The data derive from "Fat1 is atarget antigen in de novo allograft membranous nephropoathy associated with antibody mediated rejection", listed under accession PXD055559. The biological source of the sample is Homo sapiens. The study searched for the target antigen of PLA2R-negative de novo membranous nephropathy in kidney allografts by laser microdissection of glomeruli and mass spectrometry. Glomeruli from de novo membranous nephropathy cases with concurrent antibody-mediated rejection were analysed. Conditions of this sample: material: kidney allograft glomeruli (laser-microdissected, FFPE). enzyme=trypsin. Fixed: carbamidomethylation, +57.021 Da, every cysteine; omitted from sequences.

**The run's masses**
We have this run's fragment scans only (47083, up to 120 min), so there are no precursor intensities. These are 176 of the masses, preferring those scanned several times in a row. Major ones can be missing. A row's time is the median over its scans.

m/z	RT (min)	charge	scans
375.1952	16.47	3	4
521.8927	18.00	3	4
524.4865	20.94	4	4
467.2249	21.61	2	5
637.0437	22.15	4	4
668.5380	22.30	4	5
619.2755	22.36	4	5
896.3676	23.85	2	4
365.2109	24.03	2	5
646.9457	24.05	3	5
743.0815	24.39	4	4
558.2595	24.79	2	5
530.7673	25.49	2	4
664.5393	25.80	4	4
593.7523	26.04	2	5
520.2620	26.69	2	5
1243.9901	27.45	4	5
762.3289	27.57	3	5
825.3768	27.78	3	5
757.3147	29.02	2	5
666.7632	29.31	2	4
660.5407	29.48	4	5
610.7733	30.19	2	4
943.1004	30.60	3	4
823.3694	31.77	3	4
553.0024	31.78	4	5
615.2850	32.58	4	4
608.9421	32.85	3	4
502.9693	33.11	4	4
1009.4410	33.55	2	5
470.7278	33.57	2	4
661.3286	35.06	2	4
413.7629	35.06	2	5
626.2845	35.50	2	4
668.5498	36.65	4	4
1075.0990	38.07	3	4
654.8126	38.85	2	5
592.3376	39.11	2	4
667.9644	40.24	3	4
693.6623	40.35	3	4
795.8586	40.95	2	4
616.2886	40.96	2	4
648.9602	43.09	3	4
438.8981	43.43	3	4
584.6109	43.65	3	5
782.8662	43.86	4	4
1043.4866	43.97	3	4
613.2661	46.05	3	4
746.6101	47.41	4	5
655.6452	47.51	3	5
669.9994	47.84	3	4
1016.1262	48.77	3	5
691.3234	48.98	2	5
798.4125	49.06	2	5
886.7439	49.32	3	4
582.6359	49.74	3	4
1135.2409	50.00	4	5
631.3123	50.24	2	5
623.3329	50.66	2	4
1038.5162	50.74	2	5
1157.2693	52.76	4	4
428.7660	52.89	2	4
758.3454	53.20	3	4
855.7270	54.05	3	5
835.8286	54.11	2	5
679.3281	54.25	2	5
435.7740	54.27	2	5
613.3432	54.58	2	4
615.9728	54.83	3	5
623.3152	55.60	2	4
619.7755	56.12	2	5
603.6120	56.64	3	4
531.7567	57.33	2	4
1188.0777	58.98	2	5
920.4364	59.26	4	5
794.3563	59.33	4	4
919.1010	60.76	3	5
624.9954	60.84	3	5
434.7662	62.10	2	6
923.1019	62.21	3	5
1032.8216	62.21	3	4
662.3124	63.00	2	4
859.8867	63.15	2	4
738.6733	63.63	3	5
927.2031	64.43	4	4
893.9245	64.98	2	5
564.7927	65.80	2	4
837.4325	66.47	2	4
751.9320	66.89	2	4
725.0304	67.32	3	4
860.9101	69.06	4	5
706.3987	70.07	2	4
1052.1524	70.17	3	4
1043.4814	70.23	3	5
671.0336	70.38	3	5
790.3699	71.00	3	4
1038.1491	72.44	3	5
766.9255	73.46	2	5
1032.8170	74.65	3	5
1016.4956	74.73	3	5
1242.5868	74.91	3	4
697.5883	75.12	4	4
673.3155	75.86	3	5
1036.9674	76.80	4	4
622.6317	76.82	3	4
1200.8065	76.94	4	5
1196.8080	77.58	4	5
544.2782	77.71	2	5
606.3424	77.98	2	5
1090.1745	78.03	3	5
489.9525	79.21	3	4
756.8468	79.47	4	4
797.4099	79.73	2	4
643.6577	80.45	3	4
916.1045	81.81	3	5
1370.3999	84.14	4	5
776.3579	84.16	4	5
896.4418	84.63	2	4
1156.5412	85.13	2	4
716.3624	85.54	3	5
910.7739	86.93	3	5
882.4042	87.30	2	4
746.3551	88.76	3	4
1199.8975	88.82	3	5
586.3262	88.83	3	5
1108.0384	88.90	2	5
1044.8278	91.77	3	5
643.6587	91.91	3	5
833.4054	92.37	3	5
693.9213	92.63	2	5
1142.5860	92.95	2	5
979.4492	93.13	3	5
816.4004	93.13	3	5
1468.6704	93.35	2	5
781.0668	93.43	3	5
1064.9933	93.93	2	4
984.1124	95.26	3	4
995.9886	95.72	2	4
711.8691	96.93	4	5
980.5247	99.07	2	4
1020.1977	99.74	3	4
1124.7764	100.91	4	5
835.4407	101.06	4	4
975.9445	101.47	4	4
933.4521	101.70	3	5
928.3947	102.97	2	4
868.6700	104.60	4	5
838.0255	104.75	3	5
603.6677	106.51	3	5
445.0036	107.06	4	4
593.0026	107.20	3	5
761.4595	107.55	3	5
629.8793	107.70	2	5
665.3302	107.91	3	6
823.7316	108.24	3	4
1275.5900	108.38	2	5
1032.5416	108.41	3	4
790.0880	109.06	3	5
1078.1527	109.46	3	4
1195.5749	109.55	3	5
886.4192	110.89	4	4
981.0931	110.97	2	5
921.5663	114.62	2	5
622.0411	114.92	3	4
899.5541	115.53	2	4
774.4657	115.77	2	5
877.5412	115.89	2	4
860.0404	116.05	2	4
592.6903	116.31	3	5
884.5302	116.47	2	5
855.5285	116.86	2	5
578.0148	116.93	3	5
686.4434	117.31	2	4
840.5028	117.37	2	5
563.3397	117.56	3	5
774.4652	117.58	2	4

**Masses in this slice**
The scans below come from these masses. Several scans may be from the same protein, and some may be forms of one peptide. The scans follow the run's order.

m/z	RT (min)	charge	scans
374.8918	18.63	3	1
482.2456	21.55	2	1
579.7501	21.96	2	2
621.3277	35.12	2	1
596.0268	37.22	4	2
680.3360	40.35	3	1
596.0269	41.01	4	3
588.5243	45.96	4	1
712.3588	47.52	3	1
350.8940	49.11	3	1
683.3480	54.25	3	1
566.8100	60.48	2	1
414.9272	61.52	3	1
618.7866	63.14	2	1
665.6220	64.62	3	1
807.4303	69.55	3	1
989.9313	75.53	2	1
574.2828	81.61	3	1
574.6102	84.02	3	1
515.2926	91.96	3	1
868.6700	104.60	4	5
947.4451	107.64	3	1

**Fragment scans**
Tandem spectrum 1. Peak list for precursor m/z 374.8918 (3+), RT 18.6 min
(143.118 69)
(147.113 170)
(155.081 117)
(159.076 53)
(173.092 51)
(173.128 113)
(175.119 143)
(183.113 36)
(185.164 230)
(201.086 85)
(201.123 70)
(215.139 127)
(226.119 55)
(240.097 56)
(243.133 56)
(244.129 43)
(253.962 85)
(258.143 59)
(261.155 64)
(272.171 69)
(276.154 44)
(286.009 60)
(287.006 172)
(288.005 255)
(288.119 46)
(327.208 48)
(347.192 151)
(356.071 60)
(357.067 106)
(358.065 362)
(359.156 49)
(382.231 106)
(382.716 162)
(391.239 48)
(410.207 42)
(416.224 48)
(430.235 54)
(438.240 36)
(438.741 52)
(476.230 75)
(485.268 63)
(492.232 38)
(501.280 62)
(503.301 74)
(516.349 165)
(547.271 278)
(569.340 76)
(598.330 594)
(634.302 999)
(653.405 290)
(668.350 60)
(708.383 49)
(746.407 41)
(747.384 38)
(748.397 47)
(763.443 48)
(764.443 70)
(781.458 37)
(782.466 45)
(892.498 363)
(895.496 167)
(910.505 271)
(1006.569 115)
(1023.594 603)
Candidate sequences:
1. VLEQHK(me)LNK: 90%
Peak annotations: 147.113 y1; 185.164 a2; 244.129 y2-NH3; 261.155 y2; 327.208 y5 2+; 391.239 y6 2+; 516.349 y4; 653.405 y5; 764.443 y6-NH3; 892.498 y7-H2O; 910.505 y7; 1006.569 y8-NH3; 1023.594 y8

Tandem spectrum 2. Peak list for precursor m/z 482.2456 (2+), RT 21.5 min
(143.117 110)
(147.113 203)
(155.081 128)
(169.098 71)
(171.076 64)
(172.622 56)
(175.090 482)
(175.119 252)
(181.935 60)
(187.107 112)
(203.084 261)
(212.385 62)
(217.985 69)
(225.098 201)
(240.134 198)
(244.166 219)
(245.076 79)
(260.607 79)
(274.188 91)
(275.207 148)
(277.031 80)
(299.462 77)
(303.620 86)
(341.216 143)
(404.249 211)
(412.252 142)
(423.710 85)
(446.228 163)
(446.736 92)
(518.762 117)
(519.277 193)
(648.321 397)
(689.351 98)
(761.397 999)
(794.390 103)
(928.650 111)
Candidate sequences:
1. AMLEN(deam)EKK: 99%
Peak annotations: 147.113 y1; 175.090 a2; 203.084 b2; 245.076 internal EN(deam); 275.207 y2; 404.249 y3; 519.277 y4; 648.321 y5; 761.397 y6

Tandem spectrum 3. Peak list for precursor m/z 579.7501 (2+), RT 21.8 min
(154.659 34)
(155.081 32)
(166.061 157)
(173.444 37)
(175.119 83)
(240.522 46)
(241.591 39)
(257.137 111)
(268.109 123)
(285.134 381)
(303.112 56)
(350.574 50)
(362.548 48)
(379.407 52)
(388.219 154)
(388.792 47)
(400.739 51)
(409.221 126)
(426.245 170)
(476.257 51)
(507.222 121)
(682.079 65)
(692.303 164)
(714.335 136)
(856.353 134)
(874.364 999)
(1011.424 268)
Candidate sequences:
1. FHCQCPPGR: 99%
Peak annotations: 155.081 internal PG; 175.119 y1; 257.137 a2; 285.134 b2; 409.221 y4-NH3; 426.245 y4; 714.335 y6; 874.364 y7; 1011.424 y8

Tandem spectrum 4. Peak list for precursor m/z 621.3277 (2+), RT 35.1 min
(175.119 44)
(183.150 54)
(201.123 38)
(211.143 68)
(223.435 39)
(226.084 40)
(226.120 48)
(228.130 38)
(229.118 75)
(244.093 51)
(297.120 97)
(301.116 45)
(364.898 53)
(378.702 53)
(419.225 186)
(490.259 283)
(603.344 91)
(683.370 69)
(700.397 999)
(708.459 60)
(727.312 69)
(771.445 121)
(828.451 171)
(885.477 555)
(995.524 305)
Candidate sequences:
1. LDQGGAPLAGTNK: 99%
Peak annotations: 183.150 internal PL-CO; 201.123 a2; 211.143 internal PL; 226.120 internal GAP; 229.118 b2; 244.093 internal DQ; 419.225 y4; 490.259 y5; 603.344 y6; 683.370 y7-NH3; 700.397 y7; 771.445 y8; 828.451 y9; 885.477 y10; 995.524 y11-H2O

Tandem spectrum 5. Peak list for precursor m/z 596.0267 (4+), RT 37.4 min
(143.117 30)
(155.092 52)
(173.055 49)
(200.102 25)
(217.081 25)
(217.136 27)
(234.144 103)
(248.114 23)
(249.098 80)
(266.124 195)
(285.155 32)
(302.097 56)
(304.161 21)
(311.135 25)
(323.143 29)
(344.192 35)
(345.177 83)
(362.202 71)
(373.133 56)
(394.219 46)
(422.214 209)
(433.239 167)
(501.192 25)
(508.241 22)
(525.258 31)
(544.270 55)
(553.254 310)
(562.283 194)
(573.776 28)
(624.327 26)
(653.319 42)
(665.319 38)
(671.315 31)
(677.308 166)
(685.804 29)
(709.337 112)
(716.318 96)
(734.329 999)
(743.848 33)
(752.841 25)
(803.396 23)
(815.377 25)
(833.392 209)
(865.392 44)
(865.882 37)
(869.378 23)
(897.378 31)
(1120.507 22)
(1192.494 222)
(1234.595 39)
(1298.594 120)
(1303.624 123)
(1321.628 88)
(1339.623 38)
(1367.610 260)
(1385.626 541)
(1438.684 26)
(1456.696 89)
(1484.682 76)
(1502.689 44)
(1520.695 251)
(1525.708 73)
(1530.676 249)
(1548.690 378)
Candidate sequences:
1. HQGVMVGM(ox)GQK(me)DSYVGDEAQSK: 75%
2. HQGVMVGM(ox)GQKD(me)SYVGDEAQSK: 10%
Positional isomers that this scan does not fully resolve.
Peak annotations (best match): 173.055 internal GD; 200.102 internal AQ; 234.144 y2; 248.114 b2-H2O; 249.098 b2-NH3; 266.124 b2; 285.155 internal QGV; 302.097 internal GDE; 323.143 b3; 344.192 y3-H2O; 345.177 y3-NH3; 362.202 y3; 373.133 internal GDEA; 394.219 a4; 422.214 b4; 433.239 y4; 508.241 internal K(me)DSY; 525.258 a5; 544.270 y5-H2O; 553.254 b5; 562.283 y5; 677.308 y6; 709.337 b7; 716.318 y7-H2O; 734.329 y7; 833.392 y8; 865.392 y16 2+; 1234.595 b12-CH4SO; 1298.594 b12; 1321.628 b13-CH4SO; 1367.610 b13-H2O; 1385.626 b13; 1484.682 b14-CH4SO; 1520.695 a14; 1525.708 y14; 1530.676 b14-H2O; 1548.690 b14

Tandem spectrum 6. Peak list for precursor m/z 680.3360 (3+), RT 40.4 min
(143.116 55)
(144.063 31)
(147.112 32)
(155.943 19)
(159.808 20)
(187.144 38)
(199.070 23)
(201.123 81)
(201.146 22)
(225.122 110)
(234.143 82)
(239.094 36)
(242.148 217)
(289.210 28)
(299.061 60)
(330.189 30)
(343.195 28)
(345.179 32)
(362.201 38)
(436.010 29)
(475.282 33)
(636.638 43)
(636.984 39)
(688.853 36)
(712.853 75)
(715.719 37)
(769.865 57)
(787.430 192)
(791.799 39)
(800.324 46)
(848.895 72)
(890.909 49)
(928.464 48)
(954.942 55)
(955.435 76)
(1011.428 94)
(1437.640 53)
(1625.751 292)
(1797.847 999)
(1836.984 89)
Candidate sequences: unidentified

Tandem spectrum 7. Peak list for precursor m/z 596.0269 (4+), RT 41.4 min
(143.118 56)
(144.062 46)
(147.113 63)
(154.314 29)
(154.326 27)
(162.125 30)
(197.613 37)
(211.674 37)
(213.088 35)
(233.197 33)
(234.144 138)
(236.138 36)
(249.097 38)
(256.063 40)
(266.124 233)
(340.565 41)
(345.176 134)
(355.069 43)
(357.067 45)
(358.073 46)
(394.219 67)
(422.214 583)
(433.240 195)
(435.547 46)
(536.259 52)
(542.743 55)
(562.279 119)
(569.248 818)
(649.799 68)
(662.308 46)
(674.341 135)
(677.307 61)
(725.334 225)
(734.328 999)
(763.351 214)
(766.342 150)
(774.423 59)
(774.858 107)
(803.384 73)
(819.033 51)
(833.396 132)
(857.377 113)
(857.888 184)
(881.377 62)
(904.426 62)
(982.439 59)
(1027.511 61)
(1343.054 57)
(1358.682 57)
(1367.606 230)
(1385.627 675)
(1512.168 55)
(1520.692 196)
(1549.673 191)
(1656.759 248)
Candidate sequences:
1. HQGVM(ox)VGMGQK(me)DSYVGDEAQSK: 75%
2. HQGVM(ox)VGMGQKD(me)SYVGDEAQSK: 10%
Positional isomers that this scan does not fully resolve.
Peak annotations (best match): 147.113 y1; 234.144 y2; 249.097 b2-NH3; 266.124 b2; 345.176 y3-NH3; 394.219 a4; 422.214 b4; 433.240 y4; 562.279 y5; 569.248 b5; 649.799 b12 2+; 662.308 y12-NH3 2+; 677.307 y6; 725.334 b7; 734.328 y7; 763.351 y14 2+; 766.342 b14-NH3 2+; 774.858 b14 2+; 833.396 y8; 857.377 y16 2+; 1367.606 b13-H2O; 1385.627 b13; 1656.759 y15

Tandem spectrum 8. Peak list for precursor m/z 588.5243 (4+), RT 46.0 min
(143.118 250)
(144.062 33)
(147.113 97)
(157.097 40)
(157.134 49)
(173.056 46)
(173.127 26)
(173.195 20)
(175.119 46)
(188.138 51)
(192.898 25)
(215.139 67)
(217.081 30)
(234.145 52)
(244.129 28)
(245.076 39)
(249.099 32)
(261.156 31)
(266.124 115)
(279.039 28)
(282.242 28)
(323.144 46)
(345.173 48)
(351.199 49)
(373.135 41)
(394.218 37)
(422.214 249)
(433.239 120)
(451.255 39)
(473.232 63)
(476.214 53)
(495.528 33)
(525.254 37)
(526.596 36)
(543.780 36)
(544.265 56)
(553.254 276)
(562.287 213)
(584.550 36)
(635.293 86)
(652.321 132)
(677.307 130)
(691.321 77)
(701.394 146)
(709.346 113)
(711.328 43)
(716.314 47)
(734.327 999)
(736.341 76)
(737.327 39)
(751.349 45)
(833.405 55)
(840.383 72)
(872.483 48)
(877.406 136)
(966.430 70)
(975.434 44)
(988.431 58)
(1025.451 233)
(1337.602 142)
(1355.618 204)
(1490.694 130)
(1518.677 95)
Candidate sequences:
1. HQGVMVGMGQKDSYVGDEAQSK: 99%
Peak annotations: 147.113 y1; 157.097 internal GV; 173.056 internal GD; 217.081 internal DE-CO; 234.145 y2; 244.129 internal KD; 245.076 internal DE; 249.099 b2-NH3; 266.124 b2; 323.144 b3; 345.173 y3-NH3; 373.135 internal GDEA; 394.218 a4; 422.214 b4; 433.239 y4; 544.265 y5-H2O; 553.254 b5; 562.287 y5; 635.293 b6-NH3; 652.321 b6; 677.307 y6; 709.346 b7; 716.314 y7-H2O; 734.327 y7; 833.405 y8; 840.383 b8; 1025.451 b10; 1337.602 b13-H2O; 1355.618 b13; 1518.677 b14

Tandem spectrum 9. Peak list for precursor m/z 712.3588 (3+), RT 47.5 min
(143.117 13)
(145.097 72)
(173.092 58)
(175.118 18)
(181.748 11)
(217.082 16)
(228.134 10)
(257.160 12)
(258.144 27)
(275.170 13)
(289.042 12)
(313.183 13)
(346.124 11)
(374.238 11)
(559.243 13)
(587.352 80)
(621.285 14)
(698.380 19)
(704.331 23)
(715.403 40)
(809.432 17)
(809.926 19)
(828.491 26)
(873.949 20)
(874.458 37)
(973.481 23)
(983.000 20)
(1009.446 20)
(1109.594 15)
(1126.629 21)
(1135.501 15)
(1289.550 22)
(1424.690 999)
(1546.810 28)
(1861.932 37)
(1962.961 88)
Candidate sequences:
1. TATDEAYKDPSNLQGK(ac)VQK: 25%
2. TATDEAYK(ac)DPSNLQGKVQK: 15%
Positional isomers that this scan does not fully resolve.
Peak annotations (best match): 143.117 imm(K(ac)); 145.097 a2; 173.092 b2; 257.160 y2-H2O; 258.144 y2-NH3; 275.170 y2; 346.124 internal TDE; 374.238 y3; 809.432 y14 2+; 873.949 y15 2+; 874.458 y15 2+ 13C; 973.481 y17-NH3 2+; 1546.810 y13; 1861.932 y16; 1962.961 y17

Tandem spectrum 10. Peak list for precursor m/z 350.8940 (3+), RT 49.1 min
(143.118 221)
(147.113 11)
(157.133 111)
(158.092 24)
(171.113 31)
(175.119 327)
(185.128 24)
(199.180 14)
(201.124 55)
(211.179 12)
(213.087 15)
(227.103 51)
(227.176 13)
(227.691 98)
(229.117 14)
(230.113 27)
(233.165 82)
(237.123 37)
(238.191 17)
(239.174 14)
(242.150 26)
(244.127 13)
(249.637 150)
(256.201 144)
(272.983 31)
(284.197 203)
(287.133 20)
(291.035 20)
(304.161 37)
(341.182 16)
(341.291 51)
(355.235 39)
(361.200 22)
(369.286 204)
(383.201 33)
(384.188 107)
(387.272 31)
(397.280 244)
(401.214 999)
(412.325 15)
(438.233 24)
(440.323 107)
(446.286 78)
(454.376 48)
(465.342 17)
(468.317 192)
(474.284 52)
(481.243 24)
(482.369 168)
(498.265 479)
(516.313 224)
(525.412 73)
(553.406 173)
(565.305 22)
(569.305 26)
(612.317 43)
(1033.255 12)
Candidate sequences:
1. IK(me)IIAPPER: 85%
Peak annotations: 157.133 internal IA-CO; 158.092 y1-NH3; 175.119 y1; 185.128 internal IA; 199.180 internal II-CO; 227.103 internal PE; 227.176 internal II; 238.191 b2-H2O; 239.174 b2-NH3; 249.637 y4 2+; 256.201 b2; 287.133 y2-NH3; 304.161 y2; 341.291 a3; 369.286 b3; 383.201 y3-H2O; 384.188 y3-NH3; 401.214 y3; 440.323 internal K(me)IIA; 454.376 a4; 465.342 b4-NH3; 481.243 y4-NH3; 482.369 b4; 498.265 y4; 525.412 a5; 553.406 b5; 569.305 y5

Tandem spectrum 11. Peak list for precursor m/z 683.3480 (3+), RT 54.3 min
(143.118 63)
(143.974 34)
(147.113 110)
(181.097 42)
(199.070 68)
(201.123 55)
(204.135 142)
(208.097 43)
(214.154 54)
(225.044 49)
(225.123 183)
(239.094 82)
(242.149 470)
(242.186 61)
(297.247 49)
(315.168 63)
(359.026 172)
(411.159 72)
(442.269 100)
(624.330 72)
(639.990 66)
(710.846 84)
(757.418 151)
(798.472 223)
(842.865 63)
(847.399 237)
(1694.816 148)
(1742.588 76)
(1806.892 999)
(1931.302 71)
Candidate sequences:
1. LQIASDENYK(me)DPTNLQGK: 25%
2. LQIASDE(me)NYKDPTNLQGK: 5%
Positional isomers that this scan does not fully resolve.
Peak annotations (best match): 147.113 y1; 204.135 y2; 214.154 a2; 225.123 b2-NH3; 242.149 b2; 315.168 y3-NH3; 710.846 y12 2+; 757.418 y7; 847.399 y15 2+; 1806.892 y16

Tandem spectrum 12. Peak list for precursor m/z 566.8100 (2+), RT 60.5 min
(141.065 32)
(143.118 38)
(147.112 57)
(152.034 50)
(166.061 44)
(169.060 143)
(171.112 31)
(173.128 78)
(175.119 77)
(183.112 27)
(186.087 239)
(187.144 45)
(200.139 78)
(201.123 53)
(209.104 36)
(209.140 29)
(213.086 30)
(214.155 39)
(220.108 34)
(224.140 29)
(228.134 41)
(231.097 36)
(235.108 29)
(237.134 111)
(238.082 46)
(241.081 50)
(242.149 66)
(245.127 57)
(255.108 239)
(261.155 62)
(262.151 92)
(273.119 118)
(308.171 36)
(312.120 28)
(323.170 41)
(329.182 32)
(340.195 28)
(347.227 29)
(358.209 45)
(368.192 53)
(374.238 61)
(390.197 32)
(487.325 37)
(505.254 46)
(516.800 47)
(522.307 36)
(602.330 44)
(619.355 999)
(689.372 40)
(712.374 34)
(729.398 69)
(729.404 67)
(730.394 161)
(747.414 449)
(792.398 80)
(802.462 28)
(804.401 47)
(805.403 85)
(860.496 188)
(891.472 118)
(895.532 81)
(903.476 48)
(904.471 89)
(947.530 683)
Candidate sequences:
1. GQSIQPFISR: 99%
Peak annotations: 169.060 b2-NH3; 173.128 internal SI-CO; 175.119 y1; 183.112 internal SI-H2O; 186.087 b2; 201.123 internal SI; 214.155 internal IQ-CO; 242.149 internal IQ; 245.127 a3; 255.108 b3-H2O; 262.151 y2; 273.119 b3; 329.182 internal QSI; 358.209 y3-NH3; 368.192 b4-H2O; 522.307 y4; 602.330 y5-NH3; 619.355 y5; 729.404 y6-H2O; 730.394 y6-NH3; 747.414 y6; 860.496 y7; 947.530 y8

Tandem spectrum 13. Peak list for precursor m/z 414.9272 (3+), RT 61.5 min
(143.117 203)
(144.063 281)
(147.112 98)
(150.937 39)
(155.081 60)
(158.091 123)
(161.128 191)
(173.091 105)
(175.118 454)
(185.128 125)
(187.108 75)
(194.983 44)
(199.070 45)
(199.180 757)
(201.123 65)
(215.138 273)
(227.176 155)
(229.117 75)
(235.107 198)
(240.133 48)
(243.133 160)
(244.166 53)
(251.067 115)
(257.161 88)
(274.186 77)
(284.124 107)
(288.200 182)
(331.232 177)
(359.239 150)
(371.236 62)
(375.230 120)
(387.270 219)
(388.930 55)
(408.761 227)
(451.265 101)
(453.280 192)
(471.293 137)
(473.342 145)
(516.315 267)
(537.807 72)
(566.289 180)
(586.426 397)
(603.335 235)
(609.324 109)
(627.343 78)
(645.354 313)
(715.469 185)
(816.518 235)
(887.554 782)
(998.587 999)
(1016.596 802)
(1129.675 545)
Candidate sequences:
1. LLEATELK(me2)GIK: 85%
Peak annotations: 147.112 y1; 155.081 internal AT-H2O; 173.091 internal AT; 199.180 a2; 215.138 internal LE-CO; 227.176 b2; 243.133 internal LE; 408.761 y7 2+; 473.342 y4; 586.426 y5; 715.469 y6; 816.518 y7; 887.554 y8; 998.587 y9-H2O; 1016.596 y9; 1129.675 y10

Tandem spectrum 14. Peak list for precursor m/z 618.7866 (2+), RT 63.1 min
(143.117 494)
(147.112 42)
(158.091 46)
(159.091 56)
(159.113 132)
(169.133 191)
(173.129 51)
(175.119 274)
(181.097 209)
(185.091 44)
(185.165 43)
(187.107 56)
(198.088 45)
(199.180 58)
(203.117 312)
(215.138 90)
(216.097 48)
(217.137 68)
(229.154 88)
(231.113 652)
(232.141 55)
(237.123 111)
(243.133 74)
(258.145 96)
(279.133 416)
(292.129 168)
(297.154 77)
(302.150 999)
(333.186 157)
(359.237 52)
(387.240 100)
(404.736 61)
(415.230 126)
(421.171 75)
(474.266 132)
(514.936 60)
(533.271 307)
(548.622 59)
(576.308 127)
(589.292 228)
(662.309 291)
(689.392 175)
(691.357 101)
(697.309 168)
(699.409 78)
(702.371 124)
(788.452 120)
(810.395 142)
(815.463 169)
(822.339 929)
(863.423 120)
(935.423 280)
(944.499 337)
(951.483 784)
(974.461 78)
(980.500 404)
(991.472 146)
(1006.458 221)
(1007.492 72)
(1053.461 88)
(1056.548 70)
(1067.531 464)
Candidate sequences:
1. (+26)-FGALCEAETGR: 85%
Peak annotations: 158.091 y1-NH3; 175.119 y1; 203.117 a2; 231.113 b2; 232.141 y2; 302.150 b3; 333.186 y3; 387.240 a4; 415.230 b4; 533.271 y5; 662.309 y6; 822.339 y7; 935.423 y8; 1006.458 y9

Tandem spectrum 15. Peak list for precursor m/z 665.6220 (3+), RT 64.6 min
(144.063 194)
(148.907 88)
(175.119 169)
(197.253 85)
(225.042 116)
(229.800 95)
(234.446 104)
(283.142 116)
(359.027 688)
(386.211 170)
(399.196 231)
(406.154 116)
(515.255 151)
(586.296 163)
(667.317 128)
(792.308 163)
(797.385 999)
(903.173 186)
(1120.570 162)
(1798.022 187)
Candidate sequences:
1. GM(ox)LCGFGAVCEPNAEGPGR: 90%
Peak annotations: 175.119 y1; 386.211 y4; 399.196 y8 2+; 515.255 y5; 586.296 y6; 792.308 b8-H2O; 797.385 y8

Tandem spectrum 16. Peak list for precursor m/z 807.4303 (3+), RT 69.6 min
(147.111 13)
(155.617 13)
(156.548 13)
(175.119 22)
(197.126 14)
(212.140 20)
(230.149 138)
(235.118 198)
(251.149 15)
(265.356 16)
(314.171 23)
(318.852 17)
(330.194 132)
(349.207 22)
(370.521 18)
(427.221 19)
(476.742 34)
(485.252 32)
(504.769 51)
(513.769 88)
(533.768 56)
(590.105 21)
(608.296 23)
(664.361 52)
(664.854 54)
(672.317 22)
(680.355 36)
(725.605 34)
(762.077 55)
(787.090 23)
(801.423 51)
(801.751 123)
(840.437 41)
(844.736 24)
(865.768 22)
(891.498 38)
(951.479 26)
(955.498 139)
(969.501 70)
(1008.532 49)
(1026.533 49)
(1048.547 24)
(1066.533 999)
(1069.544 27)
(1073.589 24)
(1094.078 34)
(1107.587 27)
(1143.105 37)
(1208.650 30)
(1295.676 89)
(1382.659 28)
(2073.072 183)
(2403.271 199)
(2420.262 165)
Candidate sequences:
1. HPLHLLEDAVTKPELRPCPTP: 99%
Peak annotations: 212.140 internal TK-H2O; 230.149 internal TK; 235.118 b2; 251.149 internal LH; 314.171 y3; 330.194 b3-H2O; 504.769 b9-H2O 2+; 513.769 b9 2+; 533.768 y9 2+; 801.423 precursor-H2O 3+; 801.751 precursor-NH3 3+; 840.437 y7; 951.479 y8-H2O; 955.498 b8; 1008.532 b9-H2O; 1026.533 b9; 1066.533 y9; 1094.078 b19-NH3 2+; 1107.587 b10-H2O; 1208.650 b11-H2O; 1295.676 y11; 2073.072 y18; 2420.262 precursor

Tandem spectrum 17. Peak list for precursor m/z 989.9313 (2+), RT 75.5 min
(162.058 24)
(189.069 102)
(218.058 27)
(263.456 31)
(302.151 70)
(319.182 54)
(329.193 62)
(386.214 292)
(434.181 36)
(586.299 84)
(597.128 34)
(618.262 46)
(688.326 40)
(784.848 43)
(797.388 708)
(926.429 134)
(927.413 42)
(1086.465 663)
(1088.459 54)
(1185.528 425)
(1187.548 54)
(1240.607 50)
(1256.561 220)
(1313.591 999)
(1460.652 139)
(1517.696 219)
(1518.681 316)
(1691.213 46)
Compared with scan 15, this peptide measures about 16.00 Da lighter. Recurring here: that scan's y4, y6 and y8.
Candidate sequences:
1. GMLCGFGAVCEPNAEGPGR: 99%
Peak annotations: 189.069 b2; 218.058 internal CG; 302.151 b3; 329.193 y3; 386.214 y4; 586.299 y6; 797.388 y8; 926.429 y9; 1086.465 y10; 1185.528 y11; 1256.561 y12; 1313.591 y13; 1460.652 y14; 1517.696 y15

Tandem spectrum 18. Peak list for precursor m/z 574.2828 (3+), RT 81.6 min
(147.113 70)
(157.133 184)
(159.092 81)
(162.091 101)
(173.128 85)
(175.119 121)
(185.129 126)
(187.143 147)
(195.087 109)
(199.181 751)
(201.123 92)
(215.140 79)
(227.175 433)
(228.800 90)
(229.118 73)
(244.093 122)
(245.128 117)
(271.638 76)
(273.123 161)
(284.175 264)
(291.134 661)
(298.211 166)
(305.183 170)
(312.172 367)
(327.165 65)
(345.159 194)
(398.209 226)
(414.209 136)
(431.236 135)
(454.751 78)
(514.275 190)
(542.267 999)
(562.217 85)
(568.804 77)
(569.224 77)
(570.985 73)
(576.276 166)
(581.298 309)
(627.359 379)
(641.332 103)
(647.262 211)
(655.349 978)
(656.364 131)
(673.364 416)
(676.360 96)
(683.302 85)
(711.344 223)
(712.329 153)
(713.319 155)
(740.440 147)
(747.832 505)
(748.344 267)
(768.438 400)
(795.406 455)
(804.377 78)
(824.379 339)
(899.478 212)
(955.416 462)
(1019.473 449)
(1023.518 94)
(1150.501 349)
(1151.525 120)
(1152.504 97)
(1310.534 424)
Candidate sequences:
1. ILALCMGNHELYMR: 99%
Peak annotations: 175.119 y1; 199.181 a2; 227.175 b2; 298.211 b3; 345.159 internal ALC; 647.262 y10-NH3 2+; 711.344 y5; 712.329 y11 2+; 747.832 y12 2+; 804.377 y13 2+; 1019.473 y8; 1150.501 y9; 1310.534 y10

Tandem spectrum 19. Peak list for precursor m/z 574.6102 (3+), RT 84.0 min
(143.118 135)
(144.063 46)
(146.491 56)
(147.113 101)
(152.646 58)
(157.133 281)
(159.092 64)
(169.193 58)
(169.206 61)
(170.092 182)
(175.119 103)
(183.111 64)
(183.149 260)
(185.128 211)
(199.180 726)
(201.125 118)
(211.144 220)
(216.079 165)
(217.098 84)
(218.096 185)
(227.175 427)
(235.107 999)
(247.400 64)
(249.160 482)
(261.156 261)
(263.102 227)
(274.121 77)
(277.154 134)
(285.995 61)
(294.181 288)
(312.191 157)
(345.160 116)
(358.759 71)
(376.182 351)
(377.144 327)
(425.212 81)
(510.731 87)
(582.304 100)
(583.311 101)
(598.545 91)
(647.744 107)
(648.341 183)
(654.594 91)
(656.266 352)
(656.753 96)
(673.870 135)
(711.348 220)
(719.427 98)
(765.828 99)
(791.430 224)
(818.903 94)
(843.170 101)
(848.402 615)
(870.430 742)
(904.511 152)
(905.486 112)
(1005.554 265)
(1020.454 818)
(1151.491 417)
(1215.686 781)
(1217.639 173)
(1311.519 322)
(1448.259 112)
Relative to scan 18, this peptide measures about 0.98 Da heavier. Recurring here: scan 18's b2, y1 and y5. Moved by the same mass: scan 18's y8 to 1020.454, y9 to 1151.491, y10 to 1311.519.
Candidate sequences:
1. ILALCMGN(deam)HELYMR: 98%
Peak annotations: 175.119 y1; 199.180 a2; 227.175 b2; 345.160 internal ALC; 510.731 y8 2+; 582.304 y4; 647.744 y10-NH3 2+; 656.266 y10 2+; 711.348 y5; 848.402 y6; 1020.454 y8; 1151.491 y9; 1311.519 y10

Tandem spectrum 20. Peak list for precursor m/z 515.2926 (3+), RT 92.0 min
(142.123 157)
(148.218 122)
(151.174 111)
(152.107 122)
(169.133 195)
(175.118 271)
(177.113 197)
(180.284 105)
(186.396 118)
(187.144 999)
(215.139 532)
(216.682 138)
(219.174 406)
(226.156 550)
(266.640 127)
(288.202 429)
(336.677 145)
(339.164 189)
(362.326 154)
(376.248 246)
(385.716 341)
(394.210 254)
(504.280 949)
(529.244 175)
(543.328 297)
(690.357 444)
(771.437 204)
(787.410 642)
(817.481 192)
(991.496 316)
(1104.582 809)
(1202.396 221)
Candidate sequences:
1. LTPKIGFPWSEIR: 99%
Peak annotations: 175.118 y1; 187.144 a2; 215.139 b2; 226.156 internal PK; 288.202 y2; 336.677 y5-H2O 2+; 394.210 y6 2+; 504.280 y4; 543.328 internal PKIGF; 690.357 y5; 787.410 y6; 991.496 y8; 1104.582 y9

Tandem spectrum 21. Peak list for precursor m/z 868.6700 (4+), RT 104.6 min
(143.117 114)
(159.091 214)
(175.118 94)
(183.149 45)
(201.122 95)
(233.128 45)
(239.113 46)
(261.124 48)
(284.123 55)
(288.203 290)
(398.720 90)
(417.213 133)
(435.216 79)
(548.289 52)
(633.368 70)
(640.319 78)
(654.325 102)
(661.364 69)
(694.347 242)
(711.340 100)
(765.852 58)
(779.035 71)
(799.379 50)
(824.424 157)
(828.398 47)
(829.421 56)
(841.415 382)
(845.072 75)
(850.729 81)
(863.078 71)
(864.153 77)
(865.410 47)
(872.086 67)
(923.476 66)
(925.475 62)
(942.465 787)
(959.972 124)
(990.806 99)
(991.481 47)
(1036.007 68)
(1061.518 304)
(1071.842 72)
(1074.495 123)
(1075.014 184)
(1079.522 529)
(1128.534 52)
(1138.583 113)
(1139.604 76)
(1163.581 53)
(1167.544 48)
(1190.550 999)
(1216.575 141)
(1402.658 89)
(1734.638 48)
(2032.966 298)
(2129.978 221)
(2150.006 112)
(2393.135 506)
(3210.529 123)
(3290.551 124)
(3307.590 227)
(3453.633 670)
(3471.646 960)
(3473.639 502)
Candidate sequences:
1. YPIE(me)HGIVTNWDDMEK(me)IWHHTFYNELR: 80%
Peak annotations: 159.091 imm(W); 175.118 y1; 201.122 internal VT; 233.128 a2; 239.113 internal HT; 261.124 b2; 288.203 y2; 654.325 b5; 661.364 internal PIE(me)HGI; 694.347 y5; 711.340 b6; 824.424 b7; 829.421 y12 2+; 841.415 y6; 864.153 precursor-H2O 4+; 942.465 y7; 1061.518 y8-H2O; 1074.495 y16 2+; 1079.522 y8; 1128.534 b18 2+; 1138.583 b10; 1167.544 y17 2+; 1216.575 y9; 1402.658 y10; 2032.966 y15; 2129.978 y16-H2O; 2393.135 b19; 3290.551 y26-H2O; 3471.646 precursor

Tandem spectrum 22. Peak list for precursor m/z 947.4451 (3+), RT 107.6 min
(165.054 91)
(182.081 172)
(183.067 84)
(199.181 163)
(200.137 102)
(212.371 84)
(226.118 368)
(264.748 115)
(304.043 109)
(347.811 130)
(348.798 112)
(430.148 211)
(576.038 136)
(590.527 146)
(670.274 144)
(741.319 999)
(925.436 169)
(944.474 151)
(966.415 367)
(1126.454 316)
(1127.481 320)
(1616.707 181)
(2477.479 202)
Candidate sequences:
1. HSQTTDAPQCPQGTLQVYEGFSLLY: 90%
Peak annotations: 182.081 y1; 226.118 internal PQ; 670.274 b6; 741.319 b7; 925.436 b17 2+; 966.415 b9; 1126.454 b10

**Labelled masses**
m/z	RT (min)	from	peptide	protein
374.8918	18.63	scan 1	VLEQHK(me)LNK	MSN
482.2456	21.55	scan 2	AMLEN(deam)EKK	MSN
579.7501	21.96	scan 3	FHCQCPPGR	AGRN
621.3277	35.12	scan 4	LDQGGAPLAGTNK	ALDOB
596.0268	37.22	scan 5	HQGVMVGM(ox)GQK(me)DSYVGDEAQSK (site uncertain)	ACTG1 (or a close relative)
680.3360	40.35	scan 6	no label	-
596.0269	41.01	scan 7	HQGVM(ox)VGMGQK(me)DSYVGDEAQSK (site uncertain)	ACTG1 (or a close relative)
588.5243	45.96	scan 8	HQGVMVGMGQKDSYVGDEAQSK	ACTG1 (or a close relative)
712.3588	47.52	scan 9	TATDEAYKDPSNLQGK(ac)VQK (only a guess)	SPTAN1, if the peptide is right
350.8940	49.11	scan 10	IK(me)IIAPPER	ACTG1 (or a close relative)
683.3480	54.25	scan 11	LQIASDENYK(me)DPTNLQGK (only a guess)	SPTAN1, if the peptide is right
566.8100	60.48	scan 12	GQSIQPFISR	COL4A5
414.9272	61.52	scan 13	LLEATELK(me2)GIK	SPTAN1
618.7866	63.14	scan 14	(+26)-FGALCEAETGR	AGRN
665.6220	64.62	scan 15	GM(ox)LCGFGAVCEPNAEGPGR	AGRN
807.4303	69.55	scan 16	HPLHLLEDAVTKPELRPCPTP	AGRN
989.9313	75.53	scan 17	GMLCGFGAVCEPNAEGPGR	AGRN
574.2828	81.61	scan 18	ILALCMGNHELYMR	MSN (or a close relative)
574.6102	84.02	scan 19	ILALCMGN(deam)HELYMR	MSN (or a close relative)
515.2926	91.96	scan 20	LTPKIGFPWSEIR	MSN (or a close relative)
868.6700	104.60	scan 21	YPIE(me)HGIVTNWDDMEK(me)IWHHTFYNELR (uncertain)	ACTG1 (or a close relative), if the peptide is right
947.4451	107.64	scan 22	HSQTTDAPQCPQGTLQVYEGFSLLY	COL4A5

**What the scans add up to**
- Scans 1, 2, 18, 19 and 20: 4 peptides of Moesin (MSN, P26038). These scans cover residues 157-165, 234-246, 280-293 and 321-328 of its 577 residues. 2 of the peptides could also come from a close relative.
- Scans 3, 14, 15, 16 and 17: 4 peptides of Agrin (AGRN, O00468). These scans cover residues 174-192, 542-552, 1572-1580 and 2048-2068 of its 2068 residues.
- Scans 5, 7, 8 and 10: 2 peptides of Actin, cytoplasmic 2 (ACTG1, P63261). These scans cover residues 40-61 and 327-335 of its 375 residues. Each could also come from a close relative. Scan 21 may belong here too.
- Scans 12 and 22: 2 peptides of Collagen alpha-5(IV) chain (COL4A5, P29400). These scans cover residues 1467-1491 and 1554-1563 of its 1685 residues.